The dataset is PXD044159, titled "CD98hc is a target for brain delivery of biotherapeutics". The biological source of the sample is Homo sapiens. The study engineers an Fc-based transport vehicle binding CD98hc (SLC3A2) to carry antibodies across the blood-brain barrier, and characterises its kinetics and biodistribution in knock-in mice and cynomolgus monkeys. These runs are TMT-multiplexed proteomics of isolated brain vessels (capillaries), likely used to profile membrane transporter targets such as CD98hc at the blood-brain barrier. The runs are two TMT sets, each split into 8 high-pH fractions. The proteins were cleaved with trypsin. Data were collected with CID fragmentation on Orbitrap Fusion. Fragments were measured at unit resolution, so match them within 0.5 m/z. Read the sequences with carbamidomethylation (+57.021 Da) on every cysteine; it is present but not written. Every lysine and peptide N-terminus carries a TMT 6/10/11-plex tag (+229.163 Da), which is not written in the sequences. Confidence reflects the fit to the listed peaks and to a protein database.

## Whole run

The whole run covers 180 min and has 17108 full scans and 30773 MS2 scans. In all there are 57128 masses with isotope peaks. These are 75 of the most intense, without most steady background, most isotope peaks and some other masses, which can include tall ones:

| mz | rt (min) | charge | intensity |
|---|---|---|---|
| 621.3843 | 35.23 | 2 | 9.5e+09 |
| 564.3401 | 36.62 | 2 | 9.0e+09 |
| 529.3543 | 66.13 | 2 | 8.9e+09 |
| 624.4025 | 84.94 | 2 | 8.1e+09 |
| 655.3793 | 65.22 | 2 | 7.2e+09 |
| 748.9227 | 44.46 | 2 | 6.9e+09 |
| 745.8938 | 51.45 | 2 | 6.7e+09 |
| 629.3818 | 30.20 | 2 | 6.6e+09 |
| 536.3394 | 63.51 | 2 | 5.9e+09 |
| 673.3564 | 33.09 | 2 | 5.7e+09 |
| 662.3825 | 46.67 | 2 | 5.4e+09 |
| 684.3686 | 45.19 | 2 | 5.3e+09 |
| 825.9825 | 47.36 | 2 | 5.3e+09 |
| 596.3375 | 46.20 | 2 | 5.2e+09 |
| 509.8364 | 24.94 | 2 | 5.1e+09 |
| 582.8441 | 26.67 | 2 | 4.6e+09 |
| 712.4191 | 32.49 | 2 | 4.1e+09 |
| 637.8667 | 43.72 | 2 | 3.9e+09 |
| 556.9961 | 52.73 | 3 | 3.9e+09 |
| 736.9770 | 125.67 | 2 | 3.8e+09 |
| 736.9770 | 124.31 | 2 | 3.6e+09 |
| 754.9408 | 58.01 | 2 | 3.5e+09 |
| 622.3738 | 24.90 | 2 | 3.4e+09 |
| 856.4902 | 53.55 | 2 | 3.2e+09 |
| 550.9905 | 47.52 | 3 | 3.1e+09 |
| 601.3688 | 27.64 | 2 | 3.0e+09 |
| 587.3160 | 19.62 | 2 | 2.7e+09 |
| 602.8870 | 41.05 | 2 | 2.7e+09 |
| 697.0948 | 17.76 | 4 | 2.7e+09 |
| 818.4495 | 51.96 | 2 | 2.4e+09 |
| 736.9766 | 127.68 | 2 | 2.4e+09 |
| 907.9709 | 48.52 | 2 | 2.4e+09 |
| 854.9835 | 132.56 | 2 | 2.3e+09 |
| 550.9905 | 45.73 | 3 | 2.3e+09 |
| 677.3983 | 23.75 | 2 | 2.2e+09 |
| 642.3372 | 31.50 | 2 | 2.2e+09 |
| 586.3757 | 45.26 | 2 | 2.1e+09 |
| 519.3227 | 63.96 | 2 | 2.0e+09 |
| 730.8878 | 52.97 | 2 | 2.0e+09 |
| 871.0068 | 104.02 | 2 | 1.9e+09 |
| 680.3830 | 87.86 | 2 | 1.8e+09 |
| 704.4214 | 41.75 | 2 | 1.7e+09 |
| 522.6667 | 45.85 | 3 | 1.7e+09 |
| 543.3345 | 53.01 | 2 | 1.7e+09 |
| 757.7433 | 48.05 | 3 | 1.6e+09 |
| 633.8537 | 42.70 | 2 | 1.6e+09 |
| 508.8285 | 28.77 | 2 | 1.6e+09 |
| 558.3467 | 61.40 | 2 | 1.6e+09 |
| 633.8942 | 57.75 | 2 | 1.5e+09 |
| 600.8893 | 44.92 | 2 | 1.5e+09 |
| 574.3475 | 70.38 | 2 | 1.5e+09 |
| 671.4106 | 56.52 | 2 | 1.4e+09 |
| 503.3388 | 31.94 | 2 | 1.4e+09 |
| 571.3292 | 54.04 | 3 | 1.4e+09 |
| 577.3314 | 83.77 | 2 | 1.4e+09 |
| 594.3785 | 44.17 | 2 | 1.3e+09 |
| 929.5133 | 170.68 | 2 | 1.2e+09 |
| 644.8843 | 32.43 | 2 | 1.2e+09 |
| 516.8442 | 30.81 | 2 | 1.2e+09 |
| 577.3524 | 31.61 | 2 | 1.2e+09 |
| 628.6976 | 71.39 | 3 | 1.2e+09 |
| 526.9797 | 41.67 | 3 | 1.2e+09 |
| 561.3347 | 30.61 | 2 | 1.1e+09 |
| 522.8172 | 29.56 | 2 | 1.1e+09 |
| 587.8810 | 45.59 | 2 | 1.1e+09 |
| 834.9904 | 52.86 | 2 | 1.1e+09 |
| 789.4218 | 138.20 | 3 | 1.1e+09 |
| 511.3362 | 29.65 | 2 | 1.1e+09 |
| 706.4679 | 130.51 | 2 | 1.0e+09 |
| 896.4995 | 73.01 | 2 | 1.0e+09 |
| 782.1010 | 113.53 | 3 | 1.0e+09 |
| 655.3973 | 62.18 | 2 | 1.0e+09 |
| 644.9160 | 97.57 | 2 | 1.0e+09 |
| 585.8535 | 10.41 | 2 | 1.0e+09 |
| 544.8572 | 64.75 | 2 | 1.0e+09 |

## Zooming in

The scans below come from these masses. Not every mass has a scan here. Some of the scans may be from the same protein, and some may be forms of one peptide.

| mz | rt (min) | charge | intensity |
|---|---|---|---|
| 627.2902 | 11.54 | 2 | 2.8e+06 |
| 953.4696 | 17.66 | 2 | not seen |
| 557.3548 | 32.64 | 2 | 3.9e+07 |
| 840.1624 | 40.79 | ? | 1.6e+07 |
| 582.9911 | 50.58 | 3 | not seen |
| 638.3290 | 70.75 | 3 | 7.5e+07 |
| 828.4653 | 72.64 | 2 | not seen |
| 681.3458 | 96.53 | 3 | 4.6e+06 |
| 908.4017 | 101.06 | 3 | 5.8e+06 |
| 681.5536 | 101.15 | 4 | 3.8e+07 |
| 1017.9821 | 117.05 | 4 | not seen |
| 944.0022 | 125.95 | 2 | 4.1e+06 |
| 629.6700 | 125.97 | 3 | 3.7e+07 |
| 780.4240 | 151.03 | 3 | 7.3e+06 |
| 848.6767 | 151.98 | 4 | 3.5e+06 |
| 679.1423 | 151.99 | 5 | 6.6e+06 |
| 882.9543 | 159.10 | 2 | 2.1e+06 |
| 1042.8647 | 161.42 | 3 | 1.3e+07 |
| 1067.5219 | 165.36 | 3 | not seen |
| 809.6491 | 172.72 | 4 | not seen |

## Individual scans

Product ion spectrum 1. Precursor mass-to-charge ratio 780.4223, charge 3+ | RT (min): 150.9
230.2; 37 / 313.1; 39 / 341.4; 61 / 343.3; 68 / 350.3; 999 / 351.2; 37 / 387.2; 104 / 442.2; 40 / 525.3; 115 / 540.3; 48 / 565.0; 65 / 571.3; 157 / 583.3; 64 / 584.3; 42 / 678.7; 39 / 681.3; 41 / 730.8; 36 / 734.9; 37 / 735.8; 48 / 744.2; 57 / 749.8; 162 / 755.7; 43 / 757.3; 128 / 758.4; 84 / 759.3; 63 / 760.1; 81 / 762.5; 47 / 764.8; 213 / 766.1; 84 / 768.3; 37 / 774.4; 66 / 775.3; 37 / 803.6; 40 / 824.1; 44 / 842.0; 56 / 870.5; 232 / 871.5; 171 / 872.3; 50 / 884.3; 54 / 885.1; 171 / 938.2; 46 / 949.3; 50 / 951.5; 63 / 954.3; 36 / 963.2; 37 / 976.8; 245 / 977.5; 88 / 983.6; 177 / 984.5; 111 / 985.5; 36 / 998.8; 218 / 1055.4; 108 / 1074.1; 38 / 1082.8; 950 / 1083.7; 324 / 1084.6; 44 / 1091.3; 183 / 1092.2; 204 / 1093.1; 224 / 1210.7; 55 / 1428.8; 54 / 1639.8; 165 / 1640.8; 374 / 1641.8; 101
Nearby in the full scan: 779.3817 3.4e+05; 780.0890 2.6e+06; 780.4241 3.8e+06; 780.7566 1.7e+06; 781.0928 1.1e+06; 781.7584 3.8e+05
Fragment matches: 387.2 (y3), 350.3 (y6++), 734.9 (y13++), 884.3 (y15++), 998.8 (y17++), 343.3 (b1), 442.2 (b2), 571.3 (b3), 757.3 (b4), 870.5 (b5), 983.6 (b6), 1210.7 (b8), 1639.8 (b12), 976.8 (b15++), 1082.8 (b17++), 525.3 (y4-H2O), 583.3 (y5-NH3), 681.3 (y6-H2O), 951.5 (y9-NH3), 984.5 (b6 isotope)
Interpretation: LVEWIIVQCGPDVGRPDR selected as M+1
Estimated confidence: 0.90
Competing matches: nothing close
Protein: Transgelin (TAGLN, Q01995)

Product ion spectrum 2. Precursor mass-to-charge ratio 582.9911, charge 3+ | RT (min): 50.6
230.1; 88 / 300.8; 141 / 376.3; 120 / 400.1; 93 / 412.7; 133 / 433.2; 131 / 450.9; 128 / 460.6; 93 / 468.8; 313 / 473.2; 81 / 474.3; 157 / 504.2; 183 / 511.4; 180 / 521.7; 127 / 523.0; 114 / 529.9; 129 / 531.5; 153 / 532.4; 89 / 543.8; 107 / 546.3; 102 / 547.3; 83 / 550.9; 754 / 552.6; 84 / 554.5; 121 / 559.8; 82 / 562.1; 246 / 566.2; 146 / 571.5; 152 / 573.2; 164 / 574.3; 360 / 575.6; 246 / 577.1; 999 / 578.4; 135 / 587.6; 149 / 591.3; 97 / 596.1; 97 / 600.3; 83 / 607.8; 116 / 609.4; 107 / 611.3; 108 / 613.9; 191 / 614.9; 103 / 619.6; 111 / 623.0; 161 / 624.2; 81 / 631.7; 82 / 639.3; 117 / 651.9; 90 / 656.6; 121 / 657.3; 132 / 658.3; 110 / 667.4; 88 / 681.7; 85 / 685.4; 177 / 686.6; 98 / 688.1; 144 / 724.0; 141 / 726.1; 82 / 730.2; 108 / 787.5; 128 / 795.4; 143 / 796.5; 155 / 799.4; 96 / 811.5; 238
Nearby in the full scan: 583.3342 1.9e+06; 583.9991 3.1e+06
Fragment matches: 685.4 (y5), 799.4 (y6), 468.8 (y7++), 724.0 (y12++), 511.4 (b3), 639.3 (b4), 811.5 (b6), 600.3 (b9++), 577.1 (prec-H2O+++), 686.6 (y5 isotope)
Interpretation: APLQGDHNHLFIR
Estimated confidence: 0.99
Competing matches: nothing close
Protein: RNA polymerase-associated protein LEO1 (LEO1, Q8WVC0)

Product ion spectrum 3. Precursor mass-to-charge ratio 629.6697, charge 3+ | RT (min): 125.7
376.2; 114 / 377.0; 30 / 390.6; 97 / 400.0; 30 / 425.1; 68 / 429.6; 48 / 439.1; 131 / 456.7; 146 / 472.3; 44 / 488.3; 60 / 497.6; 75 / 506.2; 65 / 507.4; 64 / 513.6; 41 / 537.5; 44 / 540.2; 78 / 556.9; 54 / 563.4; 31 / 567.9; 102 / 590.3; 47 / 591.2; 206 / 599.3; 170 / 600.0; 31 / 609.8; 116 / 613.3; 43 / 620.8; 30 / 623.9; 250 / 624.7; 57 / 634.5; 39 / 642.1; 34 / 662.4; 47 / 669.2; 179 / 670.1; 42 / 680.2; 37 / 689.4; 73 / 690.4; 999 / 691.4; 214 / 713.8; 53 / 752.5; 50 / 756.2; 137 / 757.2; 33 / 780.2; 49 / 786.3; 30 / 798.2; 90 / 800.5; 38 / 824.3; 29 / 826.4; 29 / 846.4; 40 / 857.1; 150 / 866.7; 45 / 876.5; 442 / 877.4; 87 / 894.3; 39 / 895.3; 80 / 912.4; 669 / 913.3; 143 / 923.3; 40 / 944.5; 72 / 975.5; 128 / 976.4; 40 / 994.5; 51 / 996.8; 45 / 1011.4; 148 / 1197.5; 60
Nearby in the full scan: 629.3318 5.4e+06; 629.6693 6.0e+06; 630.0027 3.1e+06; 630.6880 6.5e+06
Fragment matches: 425.1 (y3), 540.2 (y4), 669.2 (y5), 798.2 (y6), 912.4 (y7), 456.7 (y7++), 1011.4 (y8), 506.2 (y8++), 1197.5 (y9), 599.3 (y9++), 591.2 (b3), 690.4 (b4), 876.5 (b5), 975.5 (b6), 488.3 (b6++), 609.8 (b8++), 800.5 (b11++), 857.1 (b12++), 390.6 (y6-H2O++), 894.3 (y7-H2O), 623.9 (prec-H2O+++), 670.1 (y5 isotope), 691.4 (b4 isotope), 877.4 (b5 isotope), 913.3 (y7 isotope), 976.4 (b6 isotope)
Interpretation: TFLVWVNEEDHLR
Estimated confidence: 0.99
Competing matches: nothing close
Protein: Creatine kinase B-type (CKB, P12277)

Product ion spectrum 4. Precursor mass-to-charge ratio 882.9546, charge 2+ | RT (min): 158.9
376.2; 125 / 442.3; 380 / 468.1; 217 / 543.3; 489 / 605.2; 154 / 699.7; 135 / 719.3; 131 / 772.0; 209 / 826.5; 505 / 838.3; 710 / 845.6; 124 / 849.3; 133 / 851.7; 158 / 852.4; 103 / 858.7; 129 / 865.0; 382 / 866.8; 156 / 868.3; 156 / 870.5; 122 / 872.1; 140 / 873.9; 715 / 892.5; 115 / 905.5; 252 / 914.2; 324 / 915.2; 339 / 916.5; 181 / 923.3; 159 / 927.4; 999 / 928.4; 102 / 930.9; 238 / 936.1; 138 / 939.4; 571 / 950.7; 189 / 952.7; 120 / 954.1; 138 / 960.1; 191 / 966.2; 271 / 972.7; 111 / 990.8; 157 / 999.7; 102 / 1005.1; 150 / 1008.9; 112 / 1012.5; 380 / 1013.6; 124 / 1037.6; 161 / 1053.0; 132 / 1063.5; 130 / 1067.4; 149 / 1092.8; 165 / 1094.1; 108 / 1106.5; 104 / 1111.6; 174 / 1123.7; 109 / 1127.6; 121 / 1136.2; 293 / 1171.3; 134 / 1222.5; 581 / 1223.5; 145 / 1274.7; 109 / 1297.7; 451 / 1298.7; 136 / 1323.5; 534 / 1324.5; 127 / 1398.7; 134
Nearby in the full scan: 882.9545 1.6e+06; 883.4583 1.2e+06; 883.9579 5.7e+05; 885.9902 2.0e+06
Fragment matches: 468.1 (y5), 838.3 (y8), 939.4 (y9), 1222.5 (y12), 1323.5 (y13), 442.3 (b2), 543.3 (b3), 826.5 (b6), 927.4 (b7), 1111.6 (b9), 1297.7 (b10), 1398.7 (b11), 873.9 (prec-H2O++), 928.4 (b7 isotope), 1223.5 (y12 isotope), 1298.7 (b10 isotope), 1324.5 (y13 isotope)
Interpretation: LVTPGETPSWTGSGF
Estimated confidence: 0.99
Competing matches: nothing close
Protein: Laminin subunit beta-2 (LAMB2, P55268)

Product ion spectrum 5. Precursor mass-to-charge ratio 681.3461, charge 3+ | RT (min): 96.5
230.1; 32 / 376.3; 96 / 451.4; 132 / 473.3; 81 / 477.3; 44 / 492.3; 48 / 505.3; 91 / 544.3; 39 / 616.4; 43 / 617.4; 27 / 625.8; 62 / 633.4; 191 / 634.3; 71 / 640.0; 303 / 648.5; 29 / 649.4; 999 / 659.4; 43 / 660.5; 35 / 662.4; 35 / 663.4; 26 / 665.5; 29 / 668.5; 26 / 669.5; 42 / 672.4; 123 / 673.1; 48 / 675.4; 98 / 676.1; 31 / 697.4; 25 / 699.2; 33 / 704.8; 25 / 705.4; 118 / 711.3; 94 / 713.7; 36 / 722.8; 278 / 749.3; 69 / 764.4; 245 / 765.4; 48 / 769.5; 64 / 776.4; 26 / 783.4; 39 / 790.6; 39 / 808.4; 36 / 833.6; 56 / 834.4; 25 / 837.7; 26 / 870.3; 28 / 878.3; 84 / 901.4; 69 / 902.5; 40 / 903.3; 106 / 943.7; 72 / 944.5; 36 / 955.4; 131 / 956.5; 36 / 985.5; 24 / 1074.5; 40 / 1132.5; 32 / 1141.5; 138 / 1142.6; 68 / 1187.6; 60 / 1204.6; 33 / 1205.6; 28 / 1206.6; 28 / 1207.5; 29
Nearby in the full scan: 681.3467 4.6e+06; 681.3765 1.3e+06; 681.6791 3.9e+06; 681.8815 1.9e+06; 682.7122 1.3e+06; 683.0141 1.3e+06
Fragment matches: 376.3 (y1), 633.4 (y3), 764.4 (y4), 901.4 (y5), 451.4 (y5++), 544.3 (y6++), 704.8 (y9++), 878.3 (y12++), 808.4 (b6), 955.4 (b7), 1141.5 (b8), 640.0 (b9++), 705.4 (b10++), 477.3 (a3), 505.3 (y2 or b3), 675.4 (prec-H2O+++), 765.4 (y4 isotope), 902.5 (y5 isotope), 956.5 (b7 isotope), 1142.6 (b8 isotope)
Interpretation: GAFESSFWHMQEK
Estimated confidence: 0.99
Competing matches: nothing close
Protein: Laminin subunit beta-2 (LAMB2, P55268)

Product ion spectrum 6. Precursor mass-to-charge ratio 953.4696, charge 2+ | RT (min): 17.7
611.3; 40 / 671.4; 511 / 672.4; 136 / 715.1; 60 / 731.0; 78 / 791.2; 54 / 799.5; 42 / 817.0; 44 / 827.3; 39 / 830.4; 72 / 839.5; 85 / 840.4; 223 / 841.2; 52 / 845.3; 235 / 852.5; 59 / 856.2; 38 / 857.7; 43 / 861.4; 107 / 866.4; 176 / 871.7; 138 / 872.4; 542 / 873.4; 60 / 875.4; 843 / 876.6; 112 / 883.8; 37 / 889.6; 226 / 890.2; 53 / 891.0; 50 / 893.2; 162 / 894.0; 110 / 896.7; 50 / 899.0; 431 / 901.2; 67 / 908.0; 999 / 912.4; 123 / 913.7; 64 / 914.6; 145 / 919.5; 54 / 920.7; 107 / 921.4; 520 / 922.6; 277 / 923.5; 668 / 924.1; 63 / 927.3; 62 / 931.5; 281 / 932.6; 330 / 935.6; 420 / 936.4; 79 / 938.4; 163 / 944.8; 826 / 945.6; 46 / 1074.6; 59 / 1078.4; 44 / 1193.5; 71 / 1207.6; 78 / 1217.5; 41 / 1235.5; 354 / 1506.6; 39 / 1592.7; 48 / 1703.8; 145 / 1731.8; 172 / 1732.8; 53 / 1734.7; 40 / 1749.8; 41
Fragment matches: 671.4 (y7), 827.3 (y8), 1074.6 (y10), 715.1 (y13++), 919.5 (b6), 1235.5 (b8), 1731.8 (b14), 866.4 (b14++), 901.2 (b6-H2O), 1207.6 (a8), 1703.8 (a14), 944.8 (prec-H2O++), 1732.8 (b14 isotope)
Interpretation: FTGHCSCRPGVSGVR
Estimated confidence: 0.99
Competing matches: nothing close
Protein: Laminin subunit beta-2 (LAMB2, P55268)

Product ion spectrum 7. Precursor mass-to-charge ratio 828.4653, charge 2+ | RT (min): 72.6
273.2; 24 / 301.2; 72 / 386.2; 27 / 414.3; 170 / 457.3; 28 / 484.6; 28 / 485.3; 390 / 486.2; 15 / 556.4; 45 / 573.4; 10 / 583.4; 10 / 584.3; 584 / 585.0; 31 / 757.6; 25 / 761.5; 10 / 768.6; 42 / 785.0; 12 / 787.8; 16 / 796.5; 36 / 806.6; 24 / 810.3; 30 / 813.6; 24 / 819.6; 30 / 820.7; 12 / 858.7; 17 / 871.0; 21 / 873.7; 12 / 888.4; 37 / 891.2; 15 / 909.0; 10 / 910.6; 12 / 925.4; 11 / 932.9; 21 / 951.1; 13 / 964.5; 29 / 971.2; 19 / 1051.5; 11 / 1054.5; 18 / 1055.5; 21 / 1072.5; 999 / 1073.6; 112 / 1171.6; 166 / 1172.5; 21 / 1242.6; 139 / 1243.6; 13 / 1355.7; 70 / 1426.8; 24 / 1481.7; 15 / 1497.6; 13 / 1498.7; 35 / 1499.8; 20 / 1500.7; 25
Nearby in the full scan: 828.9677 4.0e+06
Fragment matches: 888.4 (y9), 1072.5 (y11), 1171.6 (y12), 1242.6 (y13), 1355.7 (y14), 301.2 (b1), 414.3 (b2), 485.3 (b3), 584.3 (b4), 768.6 (b6), 964.5 (b8), 1054.5 (y11-H2O), 1055.5 (y11-NH3), 273.2 (a1), 457.3 (a3), 556.4 (a4), 819.6 (prec-H2O++), 486.2 (b3 isotope), 1073.6 (y11 isotope), 1172.5 (y12 isotope), 1243.6 (y13 isotope)
Interpretation: ALAVPSPVSNSASAR
Estimated confidence: 0.99
Competing matches: nothing close
Protein: Laminin subunit beta-2 (LAMB2, P55268)

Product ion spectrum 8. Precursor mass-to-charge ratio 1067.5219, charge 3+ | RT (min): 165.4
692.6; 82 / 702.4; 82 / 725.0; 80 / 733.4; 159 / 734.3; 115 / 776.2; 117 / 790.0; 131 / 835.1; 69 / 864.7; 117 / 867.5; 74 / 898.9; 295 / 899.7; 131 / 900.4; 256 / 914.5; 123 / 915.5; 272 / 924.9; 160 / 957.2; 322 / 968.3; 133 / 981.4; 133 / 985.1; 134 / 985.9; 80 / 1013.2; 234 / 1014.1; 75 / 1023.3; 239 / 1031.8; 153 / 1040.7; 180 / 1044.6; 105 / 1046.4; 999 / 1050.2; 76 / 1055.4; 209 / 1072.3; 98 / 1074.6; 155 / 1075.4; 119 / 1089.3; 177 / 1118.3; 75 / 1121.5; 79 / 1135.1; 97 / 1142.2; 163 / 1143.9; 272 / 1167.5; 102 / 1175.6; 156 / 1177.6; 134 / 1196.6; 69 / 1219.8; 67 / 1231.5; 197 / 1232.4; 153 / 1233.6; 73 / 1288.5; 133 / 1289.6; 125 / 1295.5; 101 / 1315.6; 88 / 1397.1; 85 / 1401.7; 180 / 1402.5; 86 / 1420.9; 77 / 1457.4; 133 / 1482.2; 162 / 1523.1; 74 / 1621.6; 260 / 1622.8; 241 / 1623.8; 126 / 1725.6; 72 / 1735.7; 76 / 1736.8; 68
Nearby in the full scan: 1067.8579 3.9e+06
Fragment matches: 914.5 (y9), 1074.6 (y10), 1175.6 (y11), 1288.5 (y12), 1401.7 (y13), 1621.6 (y15), 985.1 (y18++), 1231.5 (b7), 733.4 (b9++), 790.0 (b10++), 1013.2 (b14++), 1143.9 (b16++), 1075.4 (y10 isotope), 1232.4 (b7 isotope), 1289.6 (y12 isotope), 1402.5 (y13 isotope), 1622.8 (y15 isotope)
Interpretation: DYEFM(ox)WNPHLGYILTCPSNLGTGLR selected as M+1
Estimated confidence: 0.75
Competing matches: nothing close
Protein: Creatine kinase B-type (CKB, P12277), if the peptide is right

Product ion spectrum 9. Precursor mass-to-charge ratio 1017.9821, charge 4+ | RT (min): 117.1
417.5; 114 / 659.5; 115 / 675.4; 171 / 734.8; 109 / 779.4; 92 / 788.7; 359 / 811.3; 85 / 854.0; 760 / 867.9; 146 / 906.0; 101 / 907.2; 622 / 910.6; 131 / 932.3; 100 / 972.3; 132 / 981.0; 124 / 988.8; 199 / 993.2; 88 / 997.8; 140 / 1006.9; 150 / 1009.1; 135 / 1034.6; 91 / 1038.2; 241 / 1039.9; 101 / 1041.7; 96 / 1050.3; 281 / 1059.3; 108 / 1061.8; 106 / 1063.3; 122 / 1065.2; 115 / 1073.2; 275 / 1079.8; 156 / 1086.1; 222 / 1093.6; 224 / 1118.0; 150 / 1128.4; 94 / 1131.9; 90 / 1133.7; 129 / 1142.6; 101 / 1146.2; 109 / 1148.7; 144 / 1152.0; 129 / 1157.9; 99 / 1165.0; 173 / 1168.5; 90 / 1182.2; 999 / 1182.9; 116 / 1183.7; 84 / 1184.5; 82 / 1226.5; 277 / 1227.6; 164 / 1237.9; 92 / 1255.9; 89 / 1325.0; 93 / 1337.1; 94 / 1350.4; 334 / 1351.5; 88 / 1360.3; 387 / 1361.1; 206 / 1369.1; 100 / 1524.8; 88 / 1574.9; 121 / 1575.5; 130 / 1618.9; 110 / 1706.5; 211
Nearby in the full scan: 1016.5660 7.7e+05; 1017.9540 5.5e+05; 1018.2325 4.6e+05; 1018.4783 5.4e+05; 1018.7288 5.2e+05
Fragment matches: 1093.6 (y11), 1350.4 (y13), 1706.5 (y17), 854.0 (y17++), 997.8 (y20++), 1168.5 (y23++), 1118.0 (b18++), 1182.2 (b20++), 788.7 (b20+++), 1325.0 (b23++), 1360.3 (b24++), 907.2 (b24+++), 1574.9 (b28++), 1050.3 (b28+++), 1165.0 (b31+++), 1575.5 (y16-H2O), 988.8 (b16++ or y20-H2O++), 1351.5 (y13 isotope)
Interpretation: LSAHTHTLSLTDINELVCGAP(ox)GDAPCATSPCGGAGCR
Estimated confidence: 0.40
Competing matches: nothing close
Protein: Laminin subunit beta-2 (LAMB2, P55268), if the peptide is right

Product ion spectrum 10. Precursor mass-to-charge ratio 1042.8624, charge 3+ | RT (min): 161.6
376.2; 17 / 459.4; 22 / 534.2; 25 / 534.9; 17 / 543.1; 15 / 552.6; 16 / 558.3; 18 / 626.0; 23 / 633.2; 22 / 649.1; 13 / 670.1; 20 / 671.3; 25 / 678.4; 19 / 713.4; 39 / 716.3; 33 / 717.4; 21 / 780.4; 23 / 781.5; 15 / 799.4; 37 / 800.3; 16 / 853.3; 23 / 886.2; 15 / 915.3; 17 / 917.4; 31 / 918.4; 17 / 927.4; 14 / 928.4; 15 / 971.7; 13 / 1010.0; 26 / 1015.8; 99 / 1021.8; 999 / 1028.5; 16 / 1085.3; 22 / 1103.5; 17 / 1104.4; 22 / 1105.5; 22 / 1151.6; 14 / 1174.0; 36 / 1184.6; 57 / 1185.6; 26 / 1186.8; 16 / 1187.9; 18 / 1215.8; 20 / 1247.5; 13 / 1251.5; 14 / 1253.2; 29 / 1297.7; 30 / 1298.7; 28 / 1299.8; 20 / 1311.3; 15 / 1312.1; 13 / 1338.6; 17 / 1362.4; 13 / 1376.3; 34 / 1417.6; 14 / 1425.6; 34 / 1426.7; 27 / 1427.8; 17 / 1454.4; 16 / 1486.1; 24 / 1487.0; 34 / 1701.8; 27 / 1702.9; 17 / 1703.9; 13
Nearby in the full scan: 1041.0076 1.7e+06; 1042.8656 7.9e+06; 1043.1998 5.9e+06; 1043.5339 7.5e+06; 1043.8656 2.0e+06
Fragment matches: -
Interpretation: none found

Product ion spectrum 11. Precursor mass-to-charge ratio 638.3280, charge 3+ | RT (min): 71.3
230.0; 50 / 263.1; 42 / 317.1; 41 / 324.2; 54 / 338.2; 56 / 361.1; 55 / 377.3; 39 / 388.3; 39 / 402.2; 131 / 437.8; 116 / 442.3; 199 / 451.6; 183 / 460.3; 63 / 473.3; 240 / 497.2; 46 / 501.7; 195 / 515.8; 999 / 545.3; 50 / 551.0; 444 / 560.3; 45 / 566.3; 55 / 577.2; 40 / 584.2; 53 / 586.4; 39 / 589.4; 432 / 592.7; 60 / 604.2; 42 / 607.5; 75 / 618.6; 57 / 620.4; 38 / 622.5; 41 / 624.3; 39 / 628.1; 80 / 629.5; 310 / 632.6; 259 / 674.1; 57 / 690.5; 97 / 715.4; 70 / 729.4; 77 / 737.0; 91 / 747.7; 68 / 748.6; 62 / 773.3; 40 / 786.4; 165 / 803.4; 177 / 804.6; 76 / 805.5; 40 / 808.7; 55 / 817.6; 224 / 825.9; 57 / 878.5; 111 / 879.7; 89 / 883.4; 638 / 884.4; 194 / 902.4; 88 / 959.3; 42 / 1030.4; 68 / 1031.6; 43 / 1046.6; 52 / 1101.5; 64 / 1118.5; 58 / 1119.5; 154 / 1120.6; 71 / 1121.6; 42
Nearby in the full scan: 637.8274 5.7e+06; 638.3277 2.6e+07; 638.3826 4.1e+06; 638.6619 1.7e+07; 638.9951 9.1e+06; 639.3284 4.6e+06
Fragment matches: 263.1 (y2), 566.3 (y4), 729.4 (y5), 786.4 (y6), 883.4 (y7), 442.3 (y7++), 338.2 (b3++), 803.4 (b4), 902.4 (b5), 451.6 (b5++), 1030.4 (b6), 515.8 (b6++), 592.7 (b8++), 825.9 (b11++), 551.0 (b11+++), 402.2 (y3-NH3 or b4++), 632.6 (prec-H2O+++), 884.4 (y7 isotope), 1031.6 (b6 isotope)
Interpretation: RCEQVQPGYFRPF
Estimated confidence: 0.99
Competing matches: nothing close
Protein: Laminin subunit beta-2 (LAMB2, P55268)

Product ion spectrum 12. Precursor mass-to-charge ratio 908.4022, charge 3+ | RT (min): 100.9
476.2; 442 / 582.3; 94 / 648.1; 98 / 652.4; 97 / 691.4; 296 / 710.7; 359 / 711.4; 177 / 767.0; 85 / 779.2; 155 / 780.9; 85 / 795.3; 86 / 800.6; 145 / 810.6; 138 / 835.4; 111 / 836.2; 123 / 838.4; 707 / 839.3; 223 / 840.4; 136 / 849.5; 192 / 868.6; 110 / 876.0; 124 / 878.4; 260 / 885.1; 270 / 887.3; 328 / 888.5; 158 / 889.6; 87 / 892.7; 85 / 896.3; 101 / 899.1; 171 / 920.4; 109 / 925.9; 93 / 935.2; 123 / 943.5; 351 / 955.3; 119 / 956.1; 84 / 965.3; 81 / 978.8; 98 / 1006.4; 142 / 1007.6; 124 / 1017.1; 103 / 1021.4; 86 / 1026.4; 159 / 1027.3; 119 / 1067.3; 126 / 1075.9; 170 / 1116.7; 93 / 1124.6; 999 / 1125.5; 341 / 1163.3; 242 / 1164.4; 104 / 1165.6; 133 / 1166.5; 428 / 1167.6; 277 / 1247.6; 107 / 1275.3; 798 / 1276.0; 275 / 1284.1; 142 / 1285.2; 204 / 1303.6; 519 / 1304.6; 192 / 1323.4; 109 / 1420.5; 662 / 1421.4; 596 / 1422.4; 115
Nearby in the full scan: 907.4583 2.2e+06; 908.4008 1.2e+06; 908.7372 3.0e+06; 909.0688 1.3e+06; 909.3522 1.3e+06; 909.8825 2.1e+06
Fragment matches: 476.2 (y3), 648.1 (y5), 795.3 (y6), 955.3 (y7), 1026.4 (y8), 1163.3 (y9), 582.3 (y9++), 1323.4 (y10), 1420.5 (y11), 710.7 (y11++), 779.2 (y12++), 943.5 (y15++), 1017.1 (y16++), 691.4 (b5), 838.4 (b6), 1006.4 (b8), 1166.5 (b9), 1303.6 (b10), 652.4 (b10++), 780.9 (b12++), 849.5 (b13++), 885.1 (b14++), 1124.6 (b18++), 1275.3 (b20++), 876.0 (b14-H2O++), 839.3 (b6 isotope), 956.1 (y7 isotope), 1027.3 (y8 isotope), 1164.4 (y9 isotope), 1167.6 (b9 isotope), 1304.6 (b10 isotope), 1421.4 (y11 isotope)
Interpretation: GFSGIFPACHPCHACFGDWDR
Estimated confidence: 0.99
Competing matches: nothing close
Protein: Laminin subunit beta-2 (LAMB2, P55268)

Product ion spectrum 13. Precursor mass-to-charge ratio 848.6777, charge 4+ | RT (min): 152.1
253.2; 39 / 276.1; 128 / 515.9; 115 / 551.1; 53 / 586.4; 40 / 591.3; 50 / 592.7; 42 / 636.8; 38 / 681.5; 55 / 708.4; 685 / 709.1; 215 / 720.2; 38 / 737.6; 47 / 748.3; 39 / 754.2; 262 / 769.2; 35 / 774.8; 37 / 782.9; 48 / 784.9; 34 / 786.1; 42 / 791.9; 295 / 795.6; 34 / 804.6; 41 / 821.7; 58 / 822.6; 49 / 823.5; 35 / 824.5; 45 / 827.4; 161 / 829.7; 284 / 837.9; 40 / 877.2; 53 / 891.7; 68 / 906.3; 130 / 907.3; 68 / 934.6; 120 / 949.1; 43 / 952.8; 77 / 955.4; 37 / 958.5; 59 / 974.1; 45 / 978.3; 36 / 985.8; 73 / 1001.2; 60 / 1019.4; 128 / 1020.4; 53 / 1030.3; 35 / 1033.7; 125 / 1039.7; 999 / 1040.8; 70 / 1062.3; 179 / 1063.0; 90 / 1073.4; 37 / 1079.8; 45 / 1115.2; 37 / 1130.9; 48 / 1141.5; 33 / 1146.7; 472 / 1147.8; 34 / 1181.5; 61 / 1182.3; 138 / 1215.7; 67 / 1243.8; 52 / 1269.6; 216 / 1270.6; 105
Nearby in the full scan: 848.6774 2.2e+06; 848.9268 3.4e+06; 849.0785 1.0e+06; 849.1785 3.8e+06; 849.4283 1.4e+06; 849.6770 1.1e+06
Fragment matches: 276.1 (y2), 591.3 (y5), 720.2 (y6), 906.3 (y7), 1019.4 (y8), 1269.6 (y10), 1181.5 (y19++), 515.9 (b6++), 1062.3 (b15++), 708.4 (b15+++), 754.2 (b16+++), 791.9 (b17+++), 1243.8 (b18++), 829.7 (b18+++), 934.6 (b20+++), 1039.7 (b23+++), 907.3 (y7 isotope), 1020.4 (y8 isotope), 1270.6 (y10 isotope)
Interpretation: RCEQVQPGYFRPFLDHLIWEAEDTR
Estimated confidence: 0.99
Competing matches: nothing close
Protein: Laminin subunit beta-2 (LAMB2, P55268)

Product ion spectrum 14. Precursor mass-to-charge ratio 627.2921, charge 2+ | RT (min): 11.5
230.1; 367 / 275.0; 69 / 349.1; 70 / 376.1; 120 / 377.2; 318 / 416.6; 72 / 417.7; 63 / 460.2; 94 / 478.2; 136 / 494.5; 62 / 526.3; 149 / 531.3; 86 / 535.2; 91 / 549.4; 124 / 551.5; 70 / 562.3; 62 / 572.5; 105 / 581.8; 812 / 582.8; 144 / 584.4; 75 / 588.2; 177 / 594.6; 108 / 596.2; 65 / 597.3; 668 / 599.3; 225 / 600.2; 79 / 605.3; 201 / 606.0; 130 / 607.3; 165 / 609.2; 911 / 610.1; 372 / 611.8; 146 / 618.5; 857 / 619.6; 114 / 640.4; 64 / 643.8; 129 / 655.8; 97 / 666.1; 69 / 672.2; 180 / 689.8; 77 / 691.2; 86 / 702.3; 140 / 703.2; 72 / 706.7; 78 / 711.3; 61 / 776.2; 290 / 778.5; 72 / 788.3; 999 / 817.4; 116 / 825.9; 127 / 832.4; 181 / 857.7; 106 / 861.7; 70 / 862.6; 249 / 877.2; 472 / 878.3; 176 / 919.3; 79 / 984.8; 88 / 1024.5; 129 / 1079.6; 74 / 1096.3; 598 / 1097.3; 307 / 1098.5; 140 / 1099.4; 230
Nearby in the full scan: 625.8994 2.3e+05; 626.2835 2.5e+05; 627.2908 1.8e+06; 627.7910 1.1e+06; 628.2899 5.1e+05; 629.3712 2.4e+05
Fragment matches: 581.8 (y4), 776.2 (y6), 877.2 (y7), 377.2 (b1), 478.2 (b2), 535.2 (b3), 672.2 (b4), 832.4 (b5), 416.6 (b5++), 919.3 (b6), 1079.6 (b7), 460.2 (b2-H2O), 349.1 (a1), 618.5 (prec-H2O++), 582.8 (y4 isotope), 878.3 (y7 isotope)
Interpretation: FTGHCSCR
Estimated confidence: 0.99
Competing matches: nothing close
Protein: Laminin subunit beta-2 (LAMB2, P55268)

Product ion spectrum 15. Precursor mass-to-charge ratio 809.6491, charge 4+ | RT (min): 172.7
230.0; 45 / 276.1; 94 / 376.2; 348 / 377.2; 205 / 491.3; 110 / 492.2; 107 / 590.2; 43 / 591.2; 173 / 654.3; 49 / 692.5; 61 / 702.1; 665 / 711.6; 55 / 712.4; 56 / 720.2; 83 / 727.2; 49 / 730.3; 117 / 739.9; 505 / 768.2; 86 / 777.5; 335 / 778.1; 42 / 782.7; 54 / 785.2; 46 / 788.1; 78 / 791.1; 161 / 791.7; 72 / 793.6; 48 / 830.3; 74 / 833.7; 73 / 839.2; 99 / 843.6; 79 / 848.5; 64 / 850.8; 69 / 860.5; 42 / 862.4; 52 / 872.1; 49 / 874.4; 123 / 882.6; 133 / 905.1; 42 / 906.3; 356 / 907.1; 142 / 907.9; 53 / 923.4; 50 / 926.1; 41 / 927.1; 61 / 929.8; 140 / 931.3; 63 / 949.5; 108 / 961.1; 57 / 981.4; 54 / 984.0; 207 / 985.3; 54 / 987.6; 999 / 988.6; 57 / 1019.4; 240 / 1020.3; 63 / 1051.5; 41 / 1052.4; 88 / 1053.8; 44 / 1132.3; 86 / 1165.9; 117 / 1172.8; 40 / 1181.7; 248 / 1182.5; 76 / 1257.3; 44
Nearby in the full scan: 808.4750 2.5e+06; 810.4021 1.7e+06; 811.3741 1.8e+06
Relative to scan 13, the neutral mass is about 156.11 Da lighter. The peaks in common include that scan's y2, y5, y6, y7, y8 and y19++. Shifted by that mass, divided by the ion's charge: scan 13's b15++ to 984.0 (b14++ here), b16+++ to 702.1 (b15+++ here), b17+++ to 739.9 (b16+++ here), b18++ to 1165.9 (b17++ here), b18+++ to 777.5 (b17+++ here).
Fragment matches: 276.1 (y2), 591.2 (y5), 720.2 (y6), 906.3 (y7), 1019.4 (y8), 1181.7 (y19++), 874.4 (b5), 984.0 (b14++), 1052.4 (b15++), 702.1 (b15+++), 739.9 (b16+++), 1165.9 (b17++), 777.5 (b17+++), 882.6 (b19+++), 987.6 (b22+++), 862.4 (y14-H2O++), 491.3 (a2), 949.5 (y15++ or y23+++), 907.1 (y7 isotope), 1020.3 (y8 isotope)
Interpretation: CEQVQPGYFRPFLDHLIWEAEDTR
Estimated confidence: 0.90
Competing matches: nothing close
Protein: Laminin subunit beta-2 (LAMB2, P55268)

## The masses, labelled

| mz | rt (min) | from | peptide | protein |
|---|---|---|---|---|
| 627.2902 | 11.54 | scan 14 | FTGHCSCR | LAMB2 |
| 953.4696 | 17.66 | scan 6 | FTGHCSCRPGVSGVR | LAMB2 |
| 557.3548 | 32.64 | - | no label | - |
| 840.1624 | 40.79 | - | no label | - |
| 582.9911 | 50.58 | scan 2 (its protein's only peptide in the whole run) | APLQGDHNHLFIR | LEO1 (rests on one peptide) |
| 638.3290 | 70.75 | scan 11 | RCEQVQPGYFRPF | LAMB2 |
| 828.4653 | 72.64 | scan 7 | ALAVPSPVSNSASAR | LAMB2 |
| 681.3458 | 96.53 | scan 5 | GAFESSFWHMQEK | LAMB2 |
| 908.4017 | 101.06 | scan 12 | GFSGIFPACHPCHACFGDWDR | LAMB2 |
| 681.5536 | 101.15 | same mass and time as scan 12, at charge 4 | GFSGIFPACHPCHACFGDWDR | LAMB2 |
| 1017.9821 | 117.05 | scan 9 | LSAHTHTLSLTDINELVCGAP(ox)GDAPCATSPCGGAGCR (only a guess) | LAMB2, if the peptide is right |
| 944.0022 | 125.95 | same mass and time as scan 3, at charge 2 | TFLVWVNEEDHLR | CKB |
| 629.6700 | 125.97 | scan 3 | TFLVWVNEEDHLR | CKB |
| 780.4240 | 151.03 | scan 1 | LVEWIIVQCGPDVGRPDR selected as M+1 | TAGLN |
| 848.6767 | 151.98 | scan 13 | RCEQVQPGYFRPFLDHLIWEAEDTR | LAMB2 |
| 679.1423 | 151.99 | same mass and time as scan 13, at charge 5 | RCEQVQPGYFRPFLDHLIWEAEDTR | LAMB2 |
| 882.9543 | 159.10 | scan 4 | LVTPGETPSWTGSGF | LAMB2 |
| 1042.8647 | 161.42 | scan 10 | no label | - |
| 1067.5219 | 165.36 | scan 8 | DYEFM(ox)WNPHLGYILTCPSNLGTGLR selected as M+1 (uncertain) | CKB, if the peptide is right |
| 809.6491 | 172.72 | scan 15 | CEQVQPGYFRPFLDHLIWEAEDTR | LAMB2 |

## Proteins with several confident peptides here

- Scans 4, 5, 6, 7, 11, 12, 13, 14 and 15: 9 peptides of Laminin subunit beta-2 (LAMB2, P55268). These scans cover residues 551-575, 585-599, 1158-1172, 1179-1199, 1225-1237 and 1351-1365 of its 1798 residues. Scan 9 may belong here too.